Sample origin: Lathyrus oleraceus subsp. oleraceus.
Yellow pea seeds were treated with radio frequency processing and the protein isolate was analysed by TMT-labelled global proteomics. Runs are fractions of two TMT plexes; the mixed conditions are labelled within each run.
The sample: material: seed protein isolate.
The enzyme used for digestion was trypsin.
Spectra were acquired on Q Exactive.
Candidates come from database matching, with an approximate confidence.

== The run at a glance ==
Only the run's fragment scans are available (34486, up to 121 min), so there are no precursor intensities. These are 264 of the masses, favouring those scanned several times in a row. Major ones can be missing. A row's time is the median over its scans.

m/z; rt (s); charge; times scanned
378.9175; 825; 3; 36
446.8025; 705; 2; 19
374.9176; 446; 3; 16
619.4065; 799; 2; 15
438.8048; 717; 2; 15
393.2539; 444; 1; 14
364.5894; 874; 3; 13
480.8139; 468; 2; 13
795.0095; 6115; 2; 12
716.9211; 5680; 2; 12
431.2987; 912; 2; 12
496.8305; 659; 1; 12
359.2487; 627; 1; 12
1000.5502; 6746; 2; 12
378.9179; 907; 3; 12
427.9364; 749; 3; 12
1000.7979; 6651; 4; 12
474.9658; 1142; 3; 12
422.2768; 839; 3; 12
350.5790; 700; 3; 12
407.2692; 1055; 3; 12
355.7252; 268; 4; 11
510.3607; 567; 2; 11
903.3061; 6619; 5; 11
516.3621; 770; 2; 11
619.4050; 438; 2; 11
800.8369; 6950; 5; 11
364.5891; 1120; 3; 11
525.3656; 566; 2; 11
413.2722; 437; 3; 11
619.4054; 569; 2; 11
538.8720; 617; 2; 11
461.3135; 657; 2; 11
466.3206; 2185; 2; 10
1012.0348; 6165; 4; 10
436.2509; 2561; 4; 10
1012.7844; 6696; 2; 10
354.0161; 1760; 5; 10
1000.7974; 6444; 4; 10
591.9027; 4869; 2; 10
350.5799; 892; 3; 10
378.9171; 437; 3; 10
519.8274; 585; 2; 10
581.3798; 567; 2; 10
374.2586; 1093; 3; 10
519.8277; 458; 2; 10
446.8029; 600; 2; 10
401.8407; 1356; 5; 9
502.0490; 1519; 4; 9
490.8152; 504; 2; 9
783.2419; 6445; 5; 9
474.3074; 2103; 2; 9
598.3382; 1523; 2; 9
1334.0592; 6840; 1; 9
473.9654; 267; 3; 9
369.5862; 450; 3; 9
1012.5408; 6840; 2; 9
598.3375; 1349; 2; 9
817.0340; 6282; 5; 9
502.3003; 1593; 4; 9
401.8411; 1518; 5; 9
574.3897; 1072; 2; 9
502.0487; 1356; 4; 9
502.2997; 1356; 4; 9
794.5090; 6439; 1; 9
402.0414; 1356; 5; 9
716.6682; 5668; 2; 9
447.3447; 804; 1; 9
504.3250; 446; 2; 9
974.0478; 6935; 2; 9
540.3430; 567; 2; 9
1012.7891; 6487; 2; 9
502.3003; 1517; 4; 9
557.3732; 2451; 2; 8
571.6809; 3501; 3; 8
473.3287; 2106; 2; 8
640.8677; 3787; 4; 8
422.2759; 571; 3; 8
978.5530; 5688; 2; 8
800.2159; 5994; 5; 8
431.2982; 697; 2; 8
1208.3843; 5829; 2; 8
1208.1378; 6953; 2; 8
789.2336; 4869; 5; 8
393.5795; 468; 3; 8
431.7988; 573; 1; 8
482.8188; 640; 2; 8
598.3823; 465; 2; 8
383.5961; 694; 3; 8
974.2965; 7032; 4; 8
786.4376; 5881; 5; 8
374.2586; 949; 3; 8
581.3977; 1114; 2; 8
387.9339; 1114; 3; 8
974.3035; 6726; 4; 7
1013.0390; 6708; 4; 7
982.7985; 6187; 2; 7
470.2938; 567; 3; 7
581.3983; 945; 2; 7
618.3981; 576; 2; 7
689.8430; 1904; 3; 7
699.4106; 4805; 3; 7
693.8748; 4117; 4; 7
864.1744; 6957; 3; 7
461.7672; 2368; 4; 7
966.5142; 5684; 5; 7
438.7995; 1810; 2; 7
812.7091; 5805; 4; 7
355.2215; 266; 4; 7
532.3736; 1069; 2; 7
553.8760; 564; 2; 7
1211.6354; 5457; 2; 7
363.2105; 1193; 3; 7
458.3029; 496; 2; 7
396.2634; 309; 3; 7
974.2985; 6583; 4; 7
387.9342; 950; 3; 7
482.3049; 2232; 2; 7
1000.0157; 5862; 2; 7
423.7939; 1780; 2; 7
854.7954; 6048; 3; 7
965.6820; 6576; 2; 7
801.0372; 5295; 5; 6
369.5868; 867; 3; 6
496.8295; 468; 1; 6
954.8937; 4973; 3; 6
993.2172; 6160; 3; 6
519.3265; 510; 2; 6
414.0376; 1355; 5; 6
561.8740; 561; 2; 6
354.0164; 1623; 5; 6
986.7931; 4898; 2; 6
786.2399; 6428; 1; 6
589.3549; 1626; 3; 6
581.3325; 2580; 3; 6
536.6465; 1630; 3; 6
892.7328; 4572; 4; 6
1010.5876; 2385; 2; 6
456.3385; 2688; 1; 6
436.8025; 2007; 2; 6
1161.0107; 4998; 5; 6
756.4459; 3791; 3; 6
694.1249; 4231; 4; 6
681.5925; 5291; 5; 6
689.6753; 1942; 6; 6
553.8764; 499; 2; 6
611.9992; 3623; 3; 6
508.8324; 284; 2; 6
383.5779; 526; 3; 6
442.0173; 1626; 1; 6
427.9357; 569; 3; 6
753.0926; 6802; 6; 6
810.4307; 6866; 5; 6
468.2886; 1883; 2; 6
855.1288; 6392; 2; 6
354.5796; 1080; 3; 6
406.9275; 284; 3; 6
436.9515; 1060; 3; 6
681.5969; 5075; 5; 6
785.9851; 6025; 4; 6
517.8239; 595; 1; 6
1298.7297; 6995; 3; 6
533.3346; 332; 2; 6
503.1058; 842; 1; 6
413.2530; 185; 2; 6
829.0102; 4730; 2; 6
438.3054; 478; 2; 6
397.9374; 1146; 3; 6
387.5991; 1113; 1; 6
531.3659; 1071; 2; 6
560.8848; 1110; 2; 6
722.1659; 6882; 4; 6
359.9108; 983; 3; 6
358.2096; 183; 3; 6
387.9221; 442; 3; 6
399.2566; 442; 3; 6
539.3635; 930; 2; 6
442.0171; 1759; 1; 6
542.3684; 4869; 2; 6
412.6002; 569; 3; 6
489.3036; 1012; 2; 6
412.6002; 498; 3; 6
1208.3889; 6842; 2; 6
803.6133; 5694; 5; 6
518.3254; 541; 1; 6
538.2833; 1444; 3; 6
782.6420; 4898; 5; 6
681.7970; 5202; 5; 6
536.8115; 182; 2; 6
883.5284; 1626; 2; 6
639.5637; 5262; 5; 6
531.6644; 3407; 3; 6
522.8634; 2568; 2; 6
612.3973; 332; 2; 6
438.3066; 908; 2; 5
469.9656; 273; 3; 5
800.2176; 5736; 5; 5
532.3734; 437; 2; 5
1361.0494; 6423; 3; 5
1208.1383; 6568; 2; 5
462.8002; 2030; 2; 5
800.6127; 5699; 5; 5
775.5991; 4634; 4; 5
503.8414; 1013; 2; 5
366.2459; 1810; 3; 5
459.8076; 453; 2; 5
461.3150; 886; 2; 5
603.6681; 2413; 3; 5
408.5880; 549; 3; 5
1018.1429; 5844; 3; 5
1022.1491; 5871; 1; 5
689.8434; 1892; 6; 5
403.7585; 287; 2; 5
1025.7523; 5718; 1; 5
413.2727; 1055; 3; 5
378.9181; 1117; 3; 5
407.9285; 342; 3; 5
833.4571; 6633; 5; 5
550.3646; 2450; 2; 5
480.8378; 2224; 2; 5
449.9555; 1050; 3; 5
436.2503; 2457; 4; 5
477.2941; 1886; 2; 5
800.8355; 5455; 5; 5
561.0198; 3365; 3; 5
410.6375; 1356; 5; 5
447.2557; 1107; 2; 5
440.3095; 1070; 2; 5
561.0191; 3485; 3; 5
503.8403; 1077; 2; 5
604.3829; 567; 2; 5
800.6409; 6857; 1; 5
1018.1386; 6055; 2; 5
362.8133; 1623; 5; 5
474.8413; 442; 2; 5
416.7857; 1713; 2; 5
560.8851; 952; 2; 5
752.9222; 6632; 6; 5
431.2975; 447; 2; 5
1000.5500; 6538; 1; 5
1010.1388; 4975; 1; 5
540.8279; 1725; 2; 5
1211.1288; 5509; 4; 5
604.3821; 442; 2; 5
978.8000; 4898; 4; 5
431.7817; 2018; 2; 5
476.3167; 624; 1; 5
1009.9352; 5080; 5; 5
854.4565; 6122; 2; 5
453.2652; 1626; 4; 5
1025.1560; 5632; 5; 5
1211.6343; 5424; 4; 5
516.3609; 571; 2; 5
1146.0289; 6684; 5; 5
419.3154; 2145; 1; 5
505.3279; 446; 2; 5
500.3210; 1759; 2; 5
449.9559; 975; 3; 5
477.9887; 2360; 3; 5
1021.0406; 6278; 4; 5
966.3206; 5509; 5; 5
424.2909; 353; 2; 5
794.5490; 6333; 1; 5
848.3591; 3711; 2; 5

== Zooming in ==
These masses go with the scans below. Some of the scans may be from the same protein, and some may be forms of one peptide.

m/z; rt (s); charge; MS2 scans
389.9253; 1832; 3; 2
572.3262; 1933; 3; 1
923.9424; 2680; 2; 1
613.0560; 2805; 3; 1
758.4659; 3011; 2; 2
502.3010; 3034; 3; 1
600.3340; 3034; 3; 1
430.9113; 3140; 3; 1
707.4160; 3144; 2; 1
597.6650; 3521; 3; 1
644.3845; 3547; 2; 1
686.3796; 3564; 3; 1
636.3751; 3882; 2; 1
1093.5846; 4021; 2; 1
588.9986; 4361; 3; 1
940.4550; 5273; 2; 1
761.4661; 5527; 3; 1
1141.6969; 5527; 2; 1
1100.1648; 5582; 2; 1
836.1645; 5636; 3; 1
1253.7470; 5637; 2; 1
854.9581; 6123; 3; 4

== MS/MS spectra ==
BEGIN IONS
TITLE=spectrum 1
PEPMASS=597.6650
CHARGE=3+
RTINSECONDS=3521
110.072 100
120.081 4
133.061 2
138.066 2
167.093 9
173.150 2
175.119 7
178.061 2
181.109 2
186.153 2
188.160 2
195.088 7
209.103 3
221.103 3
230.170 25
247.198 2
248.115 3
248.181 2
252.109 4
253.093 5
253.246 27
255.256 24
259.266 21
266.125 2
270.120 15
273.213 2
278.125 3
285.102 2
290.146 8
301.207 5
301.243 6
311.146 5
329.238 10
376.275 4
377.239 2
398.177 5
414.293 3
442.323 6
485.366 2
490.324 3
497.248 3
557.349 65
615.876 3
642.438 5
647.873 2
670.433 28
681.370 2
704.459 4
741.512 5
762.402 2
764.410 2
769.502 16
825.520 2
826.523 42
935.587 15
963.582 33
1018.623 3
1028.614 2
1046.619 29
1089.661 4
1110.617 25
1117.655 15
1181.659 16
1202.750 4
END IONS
Annotated peaks:
133.06,y1
270.12,y2
398.18,y4
497.25,y5
681.37,y7
329.24,b1
442.32,b2
557.35,b3
670.43,b4
769.50,b5
826.52,b6
963.58,b7
1110.62,b8
1181.66,b9
647.87,b10 2+
252.11,y2-H2O
253.09,y2-NH3
1046.62,b8-CH4SO
1117.66,b9-CH4SO
301.24,a1
642.44,a4
741.51,a5
935.59,a7
167.09,int GH-CO
181.11,int AH-CO
195.09,int GH
209.10,int AH
266.13,int GAH
285.10,int HM[+15.9949]
110.07,imm(H)
230.17,intact tag
Proposed peptides: {"[+229.1629]-VLDLVGHM[+15.9949]ALVGAHN": "99%"}
From: Glyceraldehyde-3-phosphate dehydrogenase (KIW84_010293, A0A9D5BDK3)

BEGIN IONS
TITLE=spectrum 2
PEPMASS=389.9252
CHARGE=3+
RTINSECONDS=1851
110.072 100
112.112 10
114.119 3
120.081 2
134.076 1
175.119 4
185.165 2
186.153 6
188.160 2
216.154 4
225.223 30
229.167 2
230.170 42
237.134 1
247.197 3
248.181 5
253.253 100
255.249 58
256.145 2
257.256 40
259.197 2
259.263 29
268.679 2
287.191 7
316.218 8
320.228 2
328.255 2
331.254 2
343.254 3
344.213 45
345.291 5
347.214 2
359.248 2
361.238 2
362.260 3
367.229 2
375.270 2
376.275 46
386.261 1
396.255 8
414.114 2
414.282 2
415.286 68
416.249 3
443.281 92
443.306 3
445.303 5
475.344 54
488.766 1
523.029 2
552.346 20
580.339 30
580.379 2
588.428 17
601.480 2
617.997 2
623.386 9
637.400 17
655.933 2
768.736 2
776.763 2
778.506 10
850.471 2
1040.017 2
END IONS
Annotated peaks:
376.28,y1
475.34,y2
588.43,y3
287.19,b1
344.21,b2
443.28,b3
580.34,b4
347.21,b5 2+
359.25,y1-NH3
259.20,a1
316.22,a2
415.29,a3
552.35,a4
237.13,int VH
110.07,imm(H)
230.17,intact tag
Proposed peptides: {"[+229.1629]-GGVHIVK[+229.1629]": "99%"}
From: Succinate--CoA ligase [ADP-forming] subunit beta, mitochondrial (KIW84_061735, A0A9D4W4K5)

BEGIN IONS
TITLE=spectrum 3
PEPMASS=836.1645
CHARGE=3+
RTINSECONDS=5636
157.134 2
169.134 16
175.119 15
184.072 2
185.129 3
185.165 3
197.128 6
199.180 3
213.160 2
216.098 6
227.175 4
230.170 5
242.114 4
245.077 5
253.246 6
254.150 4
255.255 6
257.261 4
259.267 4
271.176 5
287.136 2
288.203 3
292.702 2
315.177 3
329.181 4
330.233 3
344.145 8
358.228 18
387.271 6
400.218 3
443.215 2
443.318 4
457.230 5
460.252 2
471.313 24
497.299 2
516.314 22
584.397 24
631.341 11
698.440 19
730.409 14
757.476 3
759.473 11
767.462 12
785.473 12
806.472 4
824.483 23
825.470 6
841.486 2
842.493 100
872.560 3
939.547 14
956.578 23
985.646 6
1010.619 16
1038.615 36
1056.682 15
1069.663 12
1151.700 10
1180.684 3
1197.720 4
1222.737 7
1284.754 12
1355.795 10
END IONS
Annotated peaks:
175.12,y1
288.20,y2
387.27,y3
516.31,y4
631.34,y5
730.41,y6
956.58,y8
1069.66,y9
1197.72,y10
1284.75,y11
1355.80,y12
358.23,b1
471.31,b2
584.40,b3
698.44,b4
785.47,b5
842.49,b6
939.55,b7
1038.62,b8
1151.70,b9
1222.74,b10
271.18,y2-NH3
1180.68,y10-NH3
767.46,b5-H2O
824.48,b6-H2O
825.47,b6-NH3
330.23,a1
443.32,a2
757.48,a5
1010.62,a8
157.13,int IA-CO
169.13,int PV-CO
185.13,int IA
185.17,int VI-CO
197.13,int PV
199.18,int II-CO
213.16,int VI
216.10,int SQ
227.18,int II
242.11,int SGP
245.08,int DE
254.15,int GPV
287.14,int ASQ
329.18,int SQL
344.15,int VDE
400.22,int IASQ
443.22,int VDEV
457.23,int LVDE
230.17,intact tag
Proposed peptides: {"[+229.1629]-QIINSGPVIASQLLLVDEVIR": "99%"}
From: T-complex protein 1 subunit zeta 2 (KIW84_036264, A0A9D4Y537)

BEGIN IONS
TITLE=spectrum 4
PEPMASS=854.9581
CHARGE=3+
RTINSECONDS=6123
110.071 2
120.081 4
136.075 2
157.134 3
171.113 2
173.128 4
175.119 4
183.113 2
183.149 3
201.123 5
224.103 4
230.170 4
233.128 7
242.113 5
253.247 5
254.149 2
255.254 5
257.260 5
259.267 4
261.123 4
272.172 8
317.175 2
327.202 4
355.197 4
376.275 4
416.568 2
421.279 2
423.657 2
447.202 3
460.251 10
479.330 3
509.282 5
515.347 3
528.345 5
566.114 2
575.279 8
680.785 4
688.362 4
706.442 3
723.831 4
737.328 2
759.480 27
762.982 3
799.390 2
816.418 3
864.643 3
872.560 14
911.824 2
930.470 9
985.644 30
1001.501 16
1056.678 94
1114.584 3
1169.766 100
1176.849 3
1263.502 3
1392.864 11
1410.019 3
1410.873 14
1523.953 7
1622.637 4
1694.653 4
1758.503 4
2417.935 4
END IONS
Annotated peaks: none made
Proposed peptides: unknown

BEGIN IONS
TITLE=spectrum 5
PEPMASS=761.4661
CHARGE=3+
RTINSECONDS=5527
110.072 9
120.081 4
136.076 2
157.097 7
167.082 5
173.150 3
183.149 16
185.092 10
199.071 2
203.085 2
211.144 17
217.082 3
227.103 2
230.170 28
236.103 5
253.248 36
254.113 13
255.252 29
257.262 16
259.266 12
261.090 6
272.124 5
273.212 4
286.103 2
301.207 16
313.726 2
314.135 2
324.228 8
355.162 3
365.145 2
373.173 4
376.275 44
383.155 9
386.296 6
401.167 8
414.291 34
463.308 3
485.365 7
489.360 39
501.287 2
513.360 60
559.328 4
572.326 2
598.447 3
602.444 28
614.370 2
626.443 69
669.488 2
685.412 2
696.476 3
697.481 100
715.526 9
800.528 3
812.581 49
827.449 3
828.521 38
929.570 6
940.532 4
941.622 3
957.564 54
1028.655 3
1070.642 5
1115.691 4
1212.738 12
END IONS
Annotated peaks:
376.28,y1
489.36,y2
602.44,y3
715.53,y4
812.58,y5
941.62,y6
1028.66,y7
1115.69,y8
1212.74,y9
301.21,b1
414.29,b2
513.36,b3
626.44,b4
697.48,b5
828.52,b6
957.56,b7
1070.64,b8
273.21,a1
386.30,a2
485.37,a3
598.45,a4
669.49,a5
800.53,a6
929.57,a7
157.10,int PS-CO
167.08,int PS-H2O
183.15,int IP-CO
185.09,int PS
199.07,int SE-H2O
203.09,int AM
211.14,int IP
217.08,int SE
227.10,int EP
254.11,int PSS-H2O
261.09,int ME
272.12,int PSS
314.14,int SEP
324.23,int PLL
401.17,int PSSE
230.17,intact tag
Proposed peptides: {"[+229.1629]-ALVLAMEIPSSEPLLLK[+229.1629]": "99%"}
From: Peptide chain release factor 1 (KIW84_041984, A0A9D5AQ11)

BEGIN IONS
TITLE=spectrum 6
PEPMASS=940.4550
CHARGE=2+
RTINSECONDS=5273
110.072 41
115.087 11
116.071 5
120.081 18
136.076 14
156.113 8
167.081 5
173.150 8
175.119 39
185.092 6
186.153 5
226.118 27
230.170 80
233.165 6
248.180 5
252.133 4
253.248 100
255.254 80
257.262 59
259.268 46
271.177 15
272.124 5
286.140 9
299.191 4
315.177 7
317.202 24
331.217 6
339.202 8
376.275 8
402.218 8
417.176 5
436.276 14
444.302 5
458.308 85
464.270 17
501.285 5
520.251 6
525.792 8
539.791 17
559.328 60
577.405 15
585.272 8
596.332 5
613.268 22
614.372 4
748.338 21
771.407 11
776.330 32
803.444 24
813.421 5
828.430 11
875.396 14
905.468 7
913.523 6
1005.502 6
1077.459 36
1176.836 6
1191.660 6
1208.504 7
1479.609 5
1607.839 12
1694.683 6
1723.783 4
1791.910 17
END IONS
Annotated peaks:
175.12,y1
458.31,y4
803.44,y7
1005.50,y9
317.20,b1
464.27,b2
613.27,b3
776.33,b4
875.40,b5
1077.46,b7
1208.50,b8
1479.61,b11
271.18,y2-NH3
436.28,a2
585.27,a3
748.34,a4
272.12,int VDG
286.14,int DGL
120.08,imm(F)
136.08,imm(Y)
230.17,intact tag
Proposed peptides: {"[+229.1629]-SFC[+45.9877]YVSDMVDGLIR": "90%"}
From: UDP-glucuronate decarboxylase (KIW84_057832, A0A9D4X711)

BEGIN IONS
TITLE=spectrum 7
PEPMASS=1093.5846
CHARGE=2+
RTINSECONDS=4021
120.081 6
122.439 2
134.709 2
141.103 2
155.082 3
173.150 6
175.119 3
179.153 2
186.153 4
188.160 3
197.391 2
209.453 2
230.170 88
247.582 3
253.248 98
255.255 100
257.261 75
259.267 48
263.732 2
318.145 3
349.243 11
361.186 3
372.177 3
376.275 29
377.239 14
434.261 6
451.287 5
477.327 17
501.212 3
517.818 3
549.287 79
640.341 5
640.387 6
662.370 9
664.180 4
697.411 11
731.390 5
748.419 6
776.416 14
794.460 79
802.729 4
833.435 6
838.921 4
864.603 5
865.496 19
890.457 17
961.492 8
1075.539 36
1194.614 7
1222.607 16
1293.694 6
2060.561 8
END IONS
Annotated peaks:
376.28,y1
477.33,y2
640.39,y3
697.41,y4
794.46,y5
865.50,y6
377.24,b1
434.26,b2
549.29,b3
662.37,b4
776.42,b5
833.44,b6
890.46,b7
961.49,b8
1075.54,b9
1222.61,b10
349.24,a1
748.42,a5
1194.61,a10
155.08,int PG
318.15,int PGY
361.19,int NFV
120.08,imm(F)
230.17,intact tag
Proposed peptides: {"[+229.1629]-FGDLNGGANFVAPGYTK[+229.1629]": "99%"}
From: Probable aquaporin PIP-type 7a (TRG-31, P25794)

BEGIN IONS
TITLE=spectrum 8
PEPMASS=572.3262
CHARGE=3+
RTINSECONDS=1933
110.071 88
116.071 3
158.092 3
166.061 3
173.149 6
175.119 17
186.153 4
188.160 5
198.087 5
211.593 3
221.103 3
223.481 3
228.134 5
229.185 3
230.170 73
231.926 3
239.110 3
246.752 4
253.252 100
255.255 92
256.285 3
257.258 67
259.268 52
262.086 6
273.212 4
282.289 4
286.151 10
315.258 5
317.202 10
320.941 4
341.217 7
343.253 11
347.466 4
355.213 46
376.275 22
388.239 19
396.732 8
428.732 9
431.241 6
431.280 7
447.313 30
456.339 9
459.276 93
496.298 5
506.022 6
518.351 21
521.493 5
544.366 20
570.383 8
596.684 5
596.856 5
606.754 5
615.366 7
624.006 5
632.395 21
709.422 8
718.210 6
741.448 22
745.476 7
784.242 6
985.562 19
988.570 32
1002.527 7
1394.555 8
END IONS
Annotated peaks:
376.28,y1
447.31,y2
518.35,y3
632.40,y4
745.48,y5
317.20,b1
388.24,b2
459.28,b3
709.42,b5
355.21,b5 2+
428.73,b6 2+
615.37,y4-NH3
431.28,a3
110.07,imm(H)
230.17,intact tag
Proposed peptides: {"[+229.1629]-SAALHM[+15.9949]NINAAK[+229.1629]": "99%"}
From: T-complex protein 1 subunit zeta 2 (KIW84_036264, A0A9D4Y537)

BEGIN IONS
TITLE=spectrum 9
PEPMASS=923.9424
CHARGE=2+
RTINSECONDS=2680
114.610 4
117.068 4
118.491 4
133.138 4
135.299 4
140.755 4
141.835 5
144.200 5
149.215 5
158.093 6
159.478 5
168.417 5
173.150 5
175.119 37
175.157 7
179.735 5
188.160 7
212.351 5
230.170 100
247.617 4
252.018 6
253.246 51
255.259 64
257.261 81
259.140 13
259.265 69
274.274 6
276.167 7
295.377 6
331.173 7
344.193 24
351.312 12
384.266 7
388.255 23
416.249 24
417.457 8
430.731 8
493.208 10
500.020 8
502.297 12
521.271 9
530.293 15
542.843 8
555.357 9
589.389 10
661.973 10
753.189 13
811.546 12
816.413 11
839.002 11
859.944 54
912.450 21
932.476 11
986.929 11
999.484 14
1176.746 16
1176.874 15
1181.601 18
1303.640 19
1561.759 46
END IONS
Annotated peaks: none made
Proposed peptides: unknown

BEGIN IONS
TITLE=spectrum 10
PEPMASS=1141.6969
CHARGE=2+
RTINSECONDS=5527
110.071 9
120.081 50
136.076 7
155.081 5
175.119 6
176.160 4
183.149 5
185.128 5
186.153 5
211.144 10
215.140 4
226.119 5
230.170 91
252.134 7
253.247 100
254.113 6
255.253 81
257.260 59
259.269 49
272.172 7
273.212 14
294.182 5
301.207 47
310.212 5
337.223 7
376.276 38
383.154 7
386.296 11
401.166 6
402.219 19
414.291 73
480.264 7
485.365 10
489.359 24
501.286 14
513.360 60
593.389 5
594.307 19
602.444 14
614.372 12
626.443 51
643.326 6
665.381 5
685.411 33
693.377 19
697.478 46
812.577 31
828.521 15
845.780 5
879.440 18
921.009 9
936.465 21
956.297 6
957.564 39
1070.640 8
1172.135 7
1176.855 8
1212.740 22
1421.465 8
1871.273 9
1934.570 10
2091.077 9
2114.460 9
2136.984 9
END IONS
The same neutral mass as scan 5, in a different charge state and at about the same time. Shared peaks include scan 5's b6, b7, b8, y1, y2, y3, y5 and y9.
Annotated peaks:
376.28,y1
489.36,y2
602.44,y3
812.58,y5
1212.74,y9
301.21,b1
414.29,b2
513.36,b3
626.44,b4
697.48,b5
828.52,b6
957.56,b7
1070.64,b8
273.21,a1
386.30,a2
485.37,a3
401.17,int PSSE
230.17,intact tag
Proposed peptides: {"[+229.1629]-ALVLAMEIPSSEPLLLK[+229.1629]": "99%"}
From: Peptide chain release factor 1 (KIW84_041984, A0A9D5AQ11)

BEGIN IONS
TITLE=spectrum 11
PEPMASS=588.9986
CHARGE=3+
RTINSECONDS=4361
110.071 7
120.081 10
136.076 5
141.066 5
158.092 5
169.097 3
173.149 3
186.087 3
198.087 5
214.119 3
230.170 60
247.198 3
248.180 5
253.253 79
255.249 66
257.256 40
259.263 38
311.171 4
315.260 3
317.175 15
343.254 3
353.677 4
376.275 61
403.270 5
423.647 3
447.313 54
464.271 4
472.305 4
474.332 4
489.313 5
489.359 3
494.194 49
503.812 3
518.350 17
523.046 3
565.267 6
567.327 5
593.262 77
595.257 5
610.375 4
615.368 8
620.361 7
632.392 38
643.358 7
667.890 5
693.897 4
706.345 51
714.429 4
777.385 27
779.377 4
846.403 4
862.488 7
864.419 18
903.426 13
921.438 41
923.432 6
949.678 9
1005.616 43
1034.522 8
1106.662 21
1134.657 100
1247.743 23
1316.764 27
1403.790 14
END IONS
Annotated peaks:
376.28,y1
447.31,y2
518.35,y3
632.39,y4
494.19,b2
593.26,b3
706.35,b4
777.39,b5
864.42,b6
921.44,b7
1034.52,b8
615.37,y4-NH3
714.43,y5-NH3
846.40,b6-H2O
903.43,b7-H2O
565.27,a3
158.09,int NA-CO
186.09,int NA
214.12,int VN
230.17,intact tag
Proposed peptides: {"[+229.1629]-C[+45.9877]DVIASGIVNAAK[+229.1629]": "90%"}
From: Succinate--CoA ligase [ADP-forming] subunit beta, mitochondrial (KIW84_061735, A0A9D4W4K5)

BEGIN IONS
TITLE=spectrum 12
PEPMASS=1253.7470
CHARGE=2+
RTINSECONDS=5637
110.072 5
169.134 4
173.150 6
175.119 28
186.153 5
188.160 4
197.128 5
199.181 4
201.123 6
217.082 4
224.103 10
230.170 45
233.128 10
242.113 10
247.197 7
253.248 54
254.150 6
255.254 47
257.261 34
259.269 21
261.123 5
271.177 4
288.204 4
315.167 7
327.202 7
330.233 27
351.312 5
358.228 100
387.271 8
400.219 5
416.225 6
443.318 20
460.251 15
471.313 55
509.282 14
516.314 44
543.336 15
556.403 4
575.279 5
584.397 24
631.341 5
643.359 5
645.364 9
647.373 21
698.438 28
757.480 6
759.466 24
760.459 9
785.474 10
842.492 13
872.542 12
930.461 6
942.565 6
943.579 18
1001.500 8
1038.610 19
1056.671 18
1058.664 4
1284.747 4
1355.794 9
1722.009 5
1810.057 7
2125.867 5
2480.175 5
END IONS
Same neutral mass as scan 3, at another charge and at about the same time. Recurring here: that scan's b8, y1, y2, y3, y4, y5, y11 and y12.
Annotated peaks:
175.12,y1
288.20,y2
387.27,y3
516.31,y4
631.34,y5
1284.75,y11
1355.79,y12
1722.01,y16
358.23,b1
471.31,b2
584.40,b3
698.44,b4
785.47,b5
842.49,b6
1038.61,b8
271.18,y2-NH3
330.23,a1
443.32,a2
556.40,a3
757.48,a5
169.13,int PV-CO
197.13,int PV
224.10,int SGP-H2O
242.11,int SGP
254.15,int GPV
315.17,int INS
400.22,int IASQ
230.17,intact tag
Proposed peptides: {"[+229.1629]-QIINSGPVIASQLLLVDEVIR": "99%"}
From: T-complex protein 1 subunit zeta 2 (KIW84_036264, A0A9D4Y537)

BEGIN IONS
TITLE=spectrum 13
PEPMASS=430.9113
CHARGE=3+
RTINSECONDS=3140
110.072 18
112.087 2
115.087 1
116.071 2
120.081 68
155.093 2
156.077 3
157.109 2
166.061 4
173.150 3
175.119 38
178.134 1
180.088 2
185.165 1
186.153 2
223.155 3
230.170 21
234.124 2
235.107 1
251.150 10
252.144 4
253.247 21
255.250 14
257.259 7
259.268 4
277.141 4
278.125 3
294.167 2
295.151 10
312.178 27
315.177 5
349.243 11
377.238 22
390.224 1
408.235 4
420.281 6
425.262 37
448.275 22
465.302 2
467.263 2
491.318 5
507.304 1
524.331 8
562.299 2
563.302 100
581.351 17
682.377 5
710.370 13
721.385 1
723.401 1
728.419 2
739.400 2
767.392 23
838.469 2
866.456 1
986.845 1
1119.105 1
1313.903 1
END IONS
Annotated peaks:
175.12,y1
312.18,y2
425.26,y3
524.33,y4
581.35,y5
728.42,y6
377.24,b1
448.28,b2
563.30,b3
710.37,b4
767.39,b5
866.46,b6
157.11,y1-H2O
294.17,y2-H2O
295.15,y2-NH3
408.24,y3-NH3
507.30,y4-NH3
349.24,a1
420.28,a2
682.38,a4
739.40,a5
838.47,a6
223.16,int LH-CO
251.15,int LH
110.07,imm(H)
112.09,imm(R-NH3)
120.08,imm(F)
230.17,intact tag
Proposed peptides: {"[+229.1629]-FADFGVLHR": "99%"}
From: threonine--tRNA ligase (KIW84_023212, A0A9D5B665)

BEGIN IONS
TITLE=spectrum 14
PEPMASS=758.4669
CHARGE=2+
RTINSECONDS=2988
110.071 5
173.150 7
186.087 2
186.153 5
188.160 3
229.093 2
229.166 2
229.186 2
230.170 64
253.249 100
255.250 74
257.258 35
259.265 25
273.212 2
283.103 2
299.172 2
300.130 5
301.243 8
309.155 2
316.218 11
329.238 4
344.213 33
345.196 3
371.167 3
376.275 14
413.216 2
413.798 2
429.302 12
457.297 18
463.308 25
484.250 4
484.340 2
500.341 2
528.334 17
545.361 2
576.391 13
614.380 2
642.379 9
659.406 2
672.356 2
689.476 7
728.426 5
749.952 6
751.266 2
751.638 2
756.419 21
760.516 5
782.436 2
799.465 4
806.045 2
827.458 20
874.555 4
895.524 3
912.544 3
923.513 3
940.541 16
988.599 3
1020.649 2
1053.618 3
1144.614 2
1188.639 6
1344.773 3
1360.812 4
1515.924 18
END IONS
Annotated peaks:
376.28,y1
463.31,y2
576.39,y3
689.48,y4
760.52,y5
874.56,y6
988.60,y7
344.21,b1
457.30,b2
528.33,b3
642.38,b4
756.42,b5
827.46,b6
940.54,b7
1053.62,b8
923.51,b7-NH3
316.22,a1
429.30,a2
500.34,a3
614.38,a4
728.43,a5
799.47,a6
912.54,a7
749.95,precursor-NH3 2+
1515.92,precursor
299.17,int LAN
300.13,int ANN
371.17,int ANNA
413.22,int LANN
230.17,intact tag
Proposed peptides: {"[+229.1629]-NLANNALISK[+229.1629]": "99%"}
From: threonine--tRNA ligase (KIW84_023212, A0A9D5B665)

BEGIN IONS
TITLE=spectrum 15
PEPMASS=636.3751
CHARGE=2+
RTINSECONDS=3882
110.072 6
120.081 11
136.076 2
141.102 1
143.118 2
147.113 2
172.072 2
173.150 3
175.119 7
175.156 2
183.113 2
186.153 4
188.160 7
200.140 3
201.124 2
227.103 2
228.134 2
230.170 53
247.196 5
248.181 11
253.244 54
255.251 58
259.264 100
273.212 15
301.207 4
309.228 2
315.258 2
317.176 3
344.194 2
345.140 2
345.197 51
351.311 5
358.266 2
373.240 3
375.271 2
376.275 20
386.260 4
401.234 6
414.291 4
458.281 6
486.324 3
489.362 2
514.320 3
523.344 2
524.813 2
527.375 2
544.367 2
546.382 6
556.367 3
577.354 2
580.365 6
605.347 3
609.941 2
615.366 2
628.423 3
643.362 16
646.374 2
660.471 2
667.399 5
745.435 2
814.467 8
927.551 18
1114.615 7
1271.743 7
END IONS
Annotated peaks:
376.28,y1
580.37,y3
667.40,y4
814.47,y5
927.55,y6
345.20,b1
458.28,b2
605.35,b3
358.27,y1-H2O
577.35,a3
1271.74,precursor
120.08,imm(F)
230.17,intact tag
Proposed peptides: {"[+229.1629]-DLFSFGK[+229.1629]": "70%"}
From: Disease resistance protein (KIW84_056170, A0A9D4WYL3), if the peptide is right

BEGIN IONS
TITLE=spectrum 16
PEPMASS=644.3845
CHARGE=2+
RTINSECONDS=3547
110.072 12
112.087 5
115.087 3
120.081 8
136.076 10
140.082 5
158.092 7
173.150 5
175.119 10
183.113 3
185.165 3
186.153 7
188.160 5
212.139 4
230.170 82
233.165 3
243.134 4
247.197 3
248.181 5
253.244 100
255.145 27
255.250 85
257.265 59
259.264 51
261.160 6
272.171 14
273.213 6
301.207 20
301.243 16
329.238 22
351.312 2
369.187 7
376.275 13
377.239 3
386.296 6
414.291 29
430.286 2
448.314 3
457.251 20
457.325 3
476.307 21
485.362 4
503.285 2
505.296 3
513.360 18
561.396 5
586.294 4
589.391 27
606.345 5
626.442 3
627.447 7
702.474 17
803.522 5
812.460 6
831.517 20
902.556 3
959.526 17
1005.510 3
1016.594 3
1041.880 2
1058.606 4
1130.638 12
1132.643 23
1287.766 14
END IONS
Annotated peaks:
175.12,y1
272.17,y2
457.25,y4
586.29,y5
812.46,y7
959.53,y8
329.24,b1
476.31,b2
589.39,b3
702.47,b4
831.52,b5
902.56,b6
1016.59,b7
158.09,y1-NH3
255.15,y2-NH3
369.19,y3-NH3
301.24,a1
448.31,a2
561.40,a3
803.52,a5
1287.77,precursor
503.29,int FLLE
112.09,imm(R-NH3)
120.08,imm(F)
230.17,intact tag
Proposed peptides: {"[+229.1629]-VFLLEANPR": "99%"}
From: Carbamoyl phosphate synthase arginine-specific large chain, chloroplastic (KIW84_057661, A0A9D5AP59)

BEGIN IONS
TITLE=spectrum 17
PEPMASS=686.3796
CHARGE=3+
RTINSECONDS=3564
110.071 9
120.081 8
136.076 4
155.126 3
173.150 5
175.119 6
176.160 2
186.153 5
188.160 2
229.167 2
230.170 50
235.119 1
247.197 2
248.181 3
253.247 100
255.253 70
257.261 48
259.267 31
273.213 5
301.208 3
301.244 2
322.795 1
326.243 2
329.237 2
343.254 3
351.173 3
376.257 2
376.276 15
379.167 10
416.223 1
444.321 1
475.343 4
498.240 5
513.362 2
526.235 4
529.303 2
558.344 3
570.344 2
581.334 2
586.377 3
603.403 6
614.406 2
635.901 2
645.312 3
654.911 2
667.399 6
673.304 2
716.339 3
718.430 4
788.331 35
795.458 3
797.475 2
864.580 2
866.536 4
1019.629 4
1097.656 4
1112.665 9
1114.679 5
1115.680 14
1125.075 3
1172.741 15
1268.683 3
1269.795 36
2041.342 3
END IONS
Annotated peaks:
376.28,y1
475.34,y2
603.40,y3
718.43,y4
1172.74,y6
1269.80,y7
379.17,b1
526.24,b2
673.30,b3
788.33,b4
586.38,y3-NH3
351.17,a1
498.24,a2
645.31,a3
570.34,int PK[+229.1629]D
667.40,int DPPK[+229.1629]
795.46,int PPK[+229.1629]DQ
797.48,int PK[+229.1629]DQV
120.08,imm(F)
230.17,intact tag
Proposed peptides: {"[+229.1629]-C[+45.9877]FFDPPK[+229.1629]DQVK[+229.1629]": "90%"}
From: Soyasaponin III rhamnosyltransferase (KIW84_015765, A0A9D5H1C9)

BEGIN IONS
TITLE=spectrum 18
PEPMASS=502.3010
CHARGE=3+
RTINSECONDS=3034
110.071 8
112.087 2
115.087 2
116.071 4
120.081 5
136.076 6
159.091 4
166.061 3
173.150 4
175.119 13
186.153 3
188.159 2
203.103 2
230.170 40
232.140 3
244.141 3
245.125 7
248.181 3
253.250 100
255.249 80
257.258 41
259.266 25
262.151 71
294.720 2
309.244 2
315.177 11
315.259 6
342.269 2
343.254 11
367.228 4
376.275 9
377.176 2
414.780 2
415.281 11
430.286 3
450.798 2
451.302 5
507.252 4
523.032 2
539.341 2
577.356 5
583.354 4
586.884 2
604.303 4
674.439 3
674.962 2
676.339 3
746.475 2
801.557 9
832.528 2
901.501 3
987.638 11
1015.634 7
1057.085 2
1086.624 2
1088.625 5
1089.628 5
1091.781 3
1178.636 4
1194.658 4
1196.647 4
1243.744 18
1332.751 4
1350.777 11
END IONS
Annotated peaks:
175.12,y1
262.15,y2
377.18,y3
676.34,y5
343.25,b1
415.28,b3 2+
1015.63,b4
1243.74,b6
244.14,y2-H2O
245.13,y2-NH3
315.26,a1
801.56,a3
987.64,a4
112.09,imm(R-NH3)
159.09,imm(W)
230.17,intact tag
Proposed peptides: {"[+229.1629]-IK[+229.1629]EWLDSR": "99%"}
From: Soyasaponin III rhamnosyltransferase (KIW84_015765, A0A9D5H1C9)

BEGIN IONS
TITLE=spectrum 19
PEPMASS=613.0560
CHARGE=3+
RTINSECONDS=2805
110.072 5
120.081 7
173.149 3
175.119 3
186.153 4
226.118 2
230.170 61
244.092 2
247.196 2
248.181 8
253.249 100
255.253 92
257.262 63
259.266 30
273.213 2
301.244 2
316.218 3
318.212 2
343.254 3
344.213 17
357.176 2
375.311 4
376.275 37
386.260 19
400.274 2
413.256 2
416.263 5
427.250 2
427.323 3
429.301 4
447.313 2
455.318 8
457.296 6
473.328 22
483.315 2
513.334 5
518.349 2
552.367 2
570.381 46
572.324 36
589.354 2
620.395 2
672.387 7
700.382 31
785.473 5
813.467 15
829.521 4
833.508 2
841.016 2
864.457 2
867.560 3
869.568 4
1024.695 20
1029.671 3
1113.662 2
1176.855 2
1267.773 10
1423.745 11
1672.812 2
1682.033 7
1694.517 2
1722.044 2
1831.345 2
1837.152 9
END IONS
Annotated peaks:
376.28,y1
473.33,y2
570.38,y3
1024.70,y5
344.21,b1
457.30,b2
572.32,b3
700.38,b4
813.47,b5
1267.77,b7
455.32,y2-H2O
552.37,y3-H2O
316.22,a1
429.30,a2
672.39,a4
785.47,a5
1837.15,precursor
357.18,int IDQ
230.17,intact tag
Proposed peptides: {"[+229.1629]-NIDQIPK[+229.1629]PPK[+229.1629]": "99%"}
From: Soyasaponin III rhamnosyltransferase (KIW84_015765, A0A9D5H1C9)

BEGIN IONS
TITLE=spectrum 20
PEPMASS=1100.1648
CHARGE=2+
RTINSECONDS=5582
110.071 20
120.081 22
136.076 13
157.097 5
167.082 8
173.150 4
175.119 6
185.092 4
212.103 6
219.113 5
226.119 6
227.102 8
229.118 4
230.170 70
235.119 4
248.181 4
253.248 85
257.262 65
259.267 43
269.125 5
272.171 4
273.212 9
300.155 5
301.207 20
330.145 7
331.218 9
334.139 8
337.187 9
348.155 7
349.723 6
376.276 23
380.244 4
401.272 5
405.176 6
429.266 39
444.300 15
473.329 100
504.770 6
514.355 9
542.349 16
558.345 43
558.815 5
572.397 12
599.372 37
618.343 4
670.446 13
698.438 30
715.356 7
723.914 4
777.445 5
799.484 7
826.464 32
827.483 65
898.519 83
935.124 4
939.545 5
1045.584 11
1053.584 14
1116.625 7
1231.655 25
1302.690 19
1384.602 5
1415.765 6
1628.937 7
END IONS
Annotated peaks:
376.28,y1
473.33,y2
572.40,y3
301.21,b1
429.27,b2
542.35,b3
599.37,b4
698.44,b5
827.48,b6
898.52,b7
1045.58,b8
1116.63,b9
1231.66,b10
1302.69,b11
1415.77,b12
273.21,a1
401.27,a2
514.36,a3
670.45,a5
799.48,a6
157.10,int GV
219.11,int AF
229.12,int VE
300.16,int VEA
330.15,int EAF-H2O
334.14,int FAD
348.16,int EAF
405.18,int AFAD
120.08,imm(F)
230.17,intact tag
Proposed peptides: {"[+229.1629]-AQLGVEAFADALLVVPK[+229.1629]": "99%"}
From: T-complex protein 1 subunit zeta 2 (KIW84_036264, A0A9D4Y537)

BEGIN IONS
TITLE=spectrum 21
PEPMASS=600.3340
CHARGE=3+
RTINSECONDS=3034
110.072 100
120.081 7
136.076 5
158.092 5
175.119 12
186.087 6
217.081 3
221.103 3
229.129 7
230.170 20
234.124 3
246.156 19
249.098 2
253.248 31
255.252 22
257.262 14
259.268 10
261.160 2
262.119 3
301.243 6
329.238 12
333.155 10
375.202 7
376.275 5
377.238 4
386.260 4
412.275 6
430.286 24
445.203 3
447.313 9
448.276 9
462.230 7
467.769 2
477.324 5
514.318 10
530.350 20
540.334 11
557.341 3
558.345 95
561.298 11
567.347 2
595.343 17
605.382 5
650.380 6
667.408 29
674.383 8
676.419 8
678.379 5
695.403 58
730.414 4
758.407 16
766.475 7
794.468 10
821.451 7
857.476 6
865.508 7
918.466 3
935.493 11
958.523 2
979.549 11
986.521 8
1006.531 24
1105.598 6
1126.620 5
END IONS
Annotated peaks:
376.28,y1
477.32,y2
605.38,y3
676.42,y4
377.24,b1
448.28,b2
595.34,b3
758.41,b4
857.48,b5
986.52,b6
567.35,a3
730.41,a4
958.52,a6
110.07,imm(H)
120.08,imm(F)
136.08,imm(Y)
230.17,intact tag
Proposed peptides: {"[+229.1629]-FAFYVEHAQTK[+229.1629]": "99%"}
From: Peptide chain release factor 1 (KIW84_041984, A0A9D5AQ11)
Likely co-fragmented peptide: [+229.1629]-VTQHVANFLVSEAR (3+), giving y1 175.12, y2 246.16, y3 375.20, b2 430.29, y4 462.23, b3 558.35, y5 561.30, y6 674.38, b4 695.40, b5 794.47, y7 821.45, b6 865.51, y8 935.49, b7 979.55, y9 1006.53, y10 1105.60, b8 1126.62

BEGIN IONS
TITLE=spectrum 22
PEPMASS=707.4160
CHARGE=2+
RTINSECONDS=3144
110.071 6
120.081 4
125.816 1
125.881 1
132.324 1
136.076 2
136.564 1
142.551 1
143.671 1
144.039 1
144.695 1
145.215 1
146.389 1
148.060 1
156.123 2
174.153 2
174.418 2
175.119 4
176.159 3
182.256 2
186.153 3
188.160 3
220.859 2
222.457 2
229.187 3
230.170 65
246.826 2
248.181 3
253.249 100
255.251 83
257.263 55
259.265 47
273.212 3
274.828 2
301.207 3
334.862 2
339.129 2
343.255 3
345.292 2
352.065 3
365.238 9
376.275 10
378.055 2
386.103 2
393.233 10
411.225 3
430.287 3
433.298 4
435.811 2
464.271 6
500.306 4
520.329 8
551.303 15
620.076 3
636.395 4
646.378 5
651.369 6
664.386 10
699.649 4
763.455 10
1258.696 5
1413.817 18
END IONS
Annotated peaks:
376.28,y1
433.30,y2
520.33,y3
651.37,y4
393.23,b1
464.27,b2
551.30,b3
664.39,b4
763.46,b5
646.38,b4-H2O
365.24,a1
636.40,a4
1413.82,precursor
136.08,imm(Y)
230.17,intact tag
Proposed peptides: {"[+229.1629]-YASLVMSGK[+229.1629]": "99%"}
From: Carbamoyl phosphate synthase arginine-specific large chain, chloroplastic (KIW84_057661, A0A9D5AP59)

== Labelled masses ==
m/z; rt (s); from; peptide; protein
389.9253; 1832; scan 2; [+229.1629]-GGVHIVK[+229.1629]; Succinate--CoA ligase [ADP-forming] subunit beta, mitochondrial (A0A9D4W4K5)
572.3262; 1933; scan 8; [+229.1629]-SAALHM[+15.9949]NINAAK[+229.1629]; T-complex protein 1 subunit zeta 2 (A0A9D4Y537)
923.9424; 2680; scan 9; unassigned; -
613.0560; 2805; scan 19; [+229.1629]-NIDQIPK[+229.1629]PPK[+229.1629]; Soyasaponin III rhamnosyltransferase (A0A9D5H1C9)
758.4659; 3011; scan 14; [+229.1629]-NLANNALISK[+229.1629]; threonine--tRNA ligase (A0A9D5B665)
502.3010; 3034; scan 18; [+229.1629]-IK[+229.1629]EWLDSR; Soyasaponin III rhamnosyltransferase (A0A9D5H1C9)
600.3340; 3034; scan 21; [+229.1629]-FAFYVEHAQTK[+229.1629]; Peptide chain release factor 1 (A0A9D5AQ11)
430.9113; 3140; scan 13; [+229.1629]-FADFGVLHR; threonine--tRNA ligase (A0A9D5B665)
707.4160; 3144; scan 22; [+229.1629]-YASLVMSGK[+229.1629]; Carbamoyl phosphate synthase arginine-specific large chain, chloroplastic (A0A9D5AP59)
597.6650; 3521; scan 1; [+229.1629]-VLDLVGHM[+15.9949]ALVGAHN; Glyceraldehyde-3-phosphate dehydrogenase (A0A9D5BDK3)
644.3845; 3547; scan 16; [+229.1629]-VFLLEANPR; Carbamoyl phosphate synthase arginine-specific large chain, chloroplastic (A0A9D5AP59)
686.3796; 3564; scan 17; [+229.1629]-C[+45.9877]FFDPPK[+229.1629]DQVK[+229.1629]; Soyasaponin III rhamnosyltransferase (A0A9D5H1C9)
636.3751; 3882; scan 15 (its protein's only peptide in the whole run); [+229.1629]-DLFSFGK[+229.1629] (uncertain); Disease resistance protein (A0A9D4WYL3), if the peptide is right (rests on one peptide)
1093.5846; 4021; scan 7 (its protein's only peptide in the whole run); [+229.1629]-FGDLNGGANFVAPGYTK[+229.1629]; TRG-31 (rests on one peptide)
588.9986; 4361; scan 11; [+229.1629]-C[+45.9877]DVIASGIVNAAK[+229.1629]; Succinate--CoA ligase [ADP-forming] subunit beta, mitochondrial (A0A9D4W4K5)
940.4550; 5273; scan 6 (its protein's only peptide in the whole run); [+229.1629]-SFC[+45.9877]YVSDMVDGLIR; UDP-glucuronate decarboxylase (A0A9D4X711) (rests on one peptide)
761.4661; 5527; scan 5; [+229.1629]-ALVLAMEIPSSEPLLLK[+229.1629]; Peptide chain release factor 1 (A0A9D5AQ11)
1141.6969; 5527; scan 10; [+229.1629]-ALVLAMEIPSSEPLLLK[+229.1629]; Peptide chain release factor 1 (A0A9D5AQ11)
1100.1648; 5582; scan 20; [+229.1629]-AQLGVEAFADALLVVPK[+229.1629]; T-complex protein 1 subunit zeta 2 (A0A9D4Y537)
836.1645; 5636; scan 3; [+229.1629]-QIINSGPVIASQLLLVDEVIR; T-complex protein 1 subunit zeta 2 (A0A9D4Y537)
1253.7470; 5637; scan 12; [+229.1629]-QIINSGPVIASQLLLVDEVIR; T-complex protein 1 subunit zeta 2 (A0A9D4Y537)
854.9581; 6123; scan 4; unassigned; -

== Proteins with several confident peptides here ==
- Scans 2 and 11: 2 peptides of Succinate--CoA ligase [ADP-forming] subunit beta, mitochondrial (KIW84_061735, A0A9D4W4K5). These scans cover residues 94-100 and 360-372 of its 421 residues.
- Scans 3, 8, 12 and 20: 3 peptides of T-complex protein 1 subunit zeta 2 (KIW84_036264, A0A9D4Y537). These scans cover residues 16-27, 437-453 and 506-526 of its 535 residues.
- Scans 5, 10 and 21: 2 peptides of Peptide chain release factor 1 (KIW84_041984, A0A9D5AQ11). These scans cover residues 329-345 and 681-691 of its 705 residues.
- Scans 13 and 14: 2 peptides of threonine--tRNA ligase (KIW84_023212, A0A9D5B665). These scans cover residues 103-112 and 427-435 of its 708 residues.
- Scans 16 and 22: 2 peptides of Carbamoyl phosphate synthase arginine-specific large chain, chloroplastic (KIW84_057661, A0A9D5AP59). These scans cover residues 928-936 and 955-963 of its 1169 residues.
- Scans 17, 18 and 19: 3 peptides of Soyasaponin III rhamnosyltransferase (KIW84_015765, A0A9D5H1C9). These scans cover residues 59-68, 160-170 and 278-285 of its 481 residues.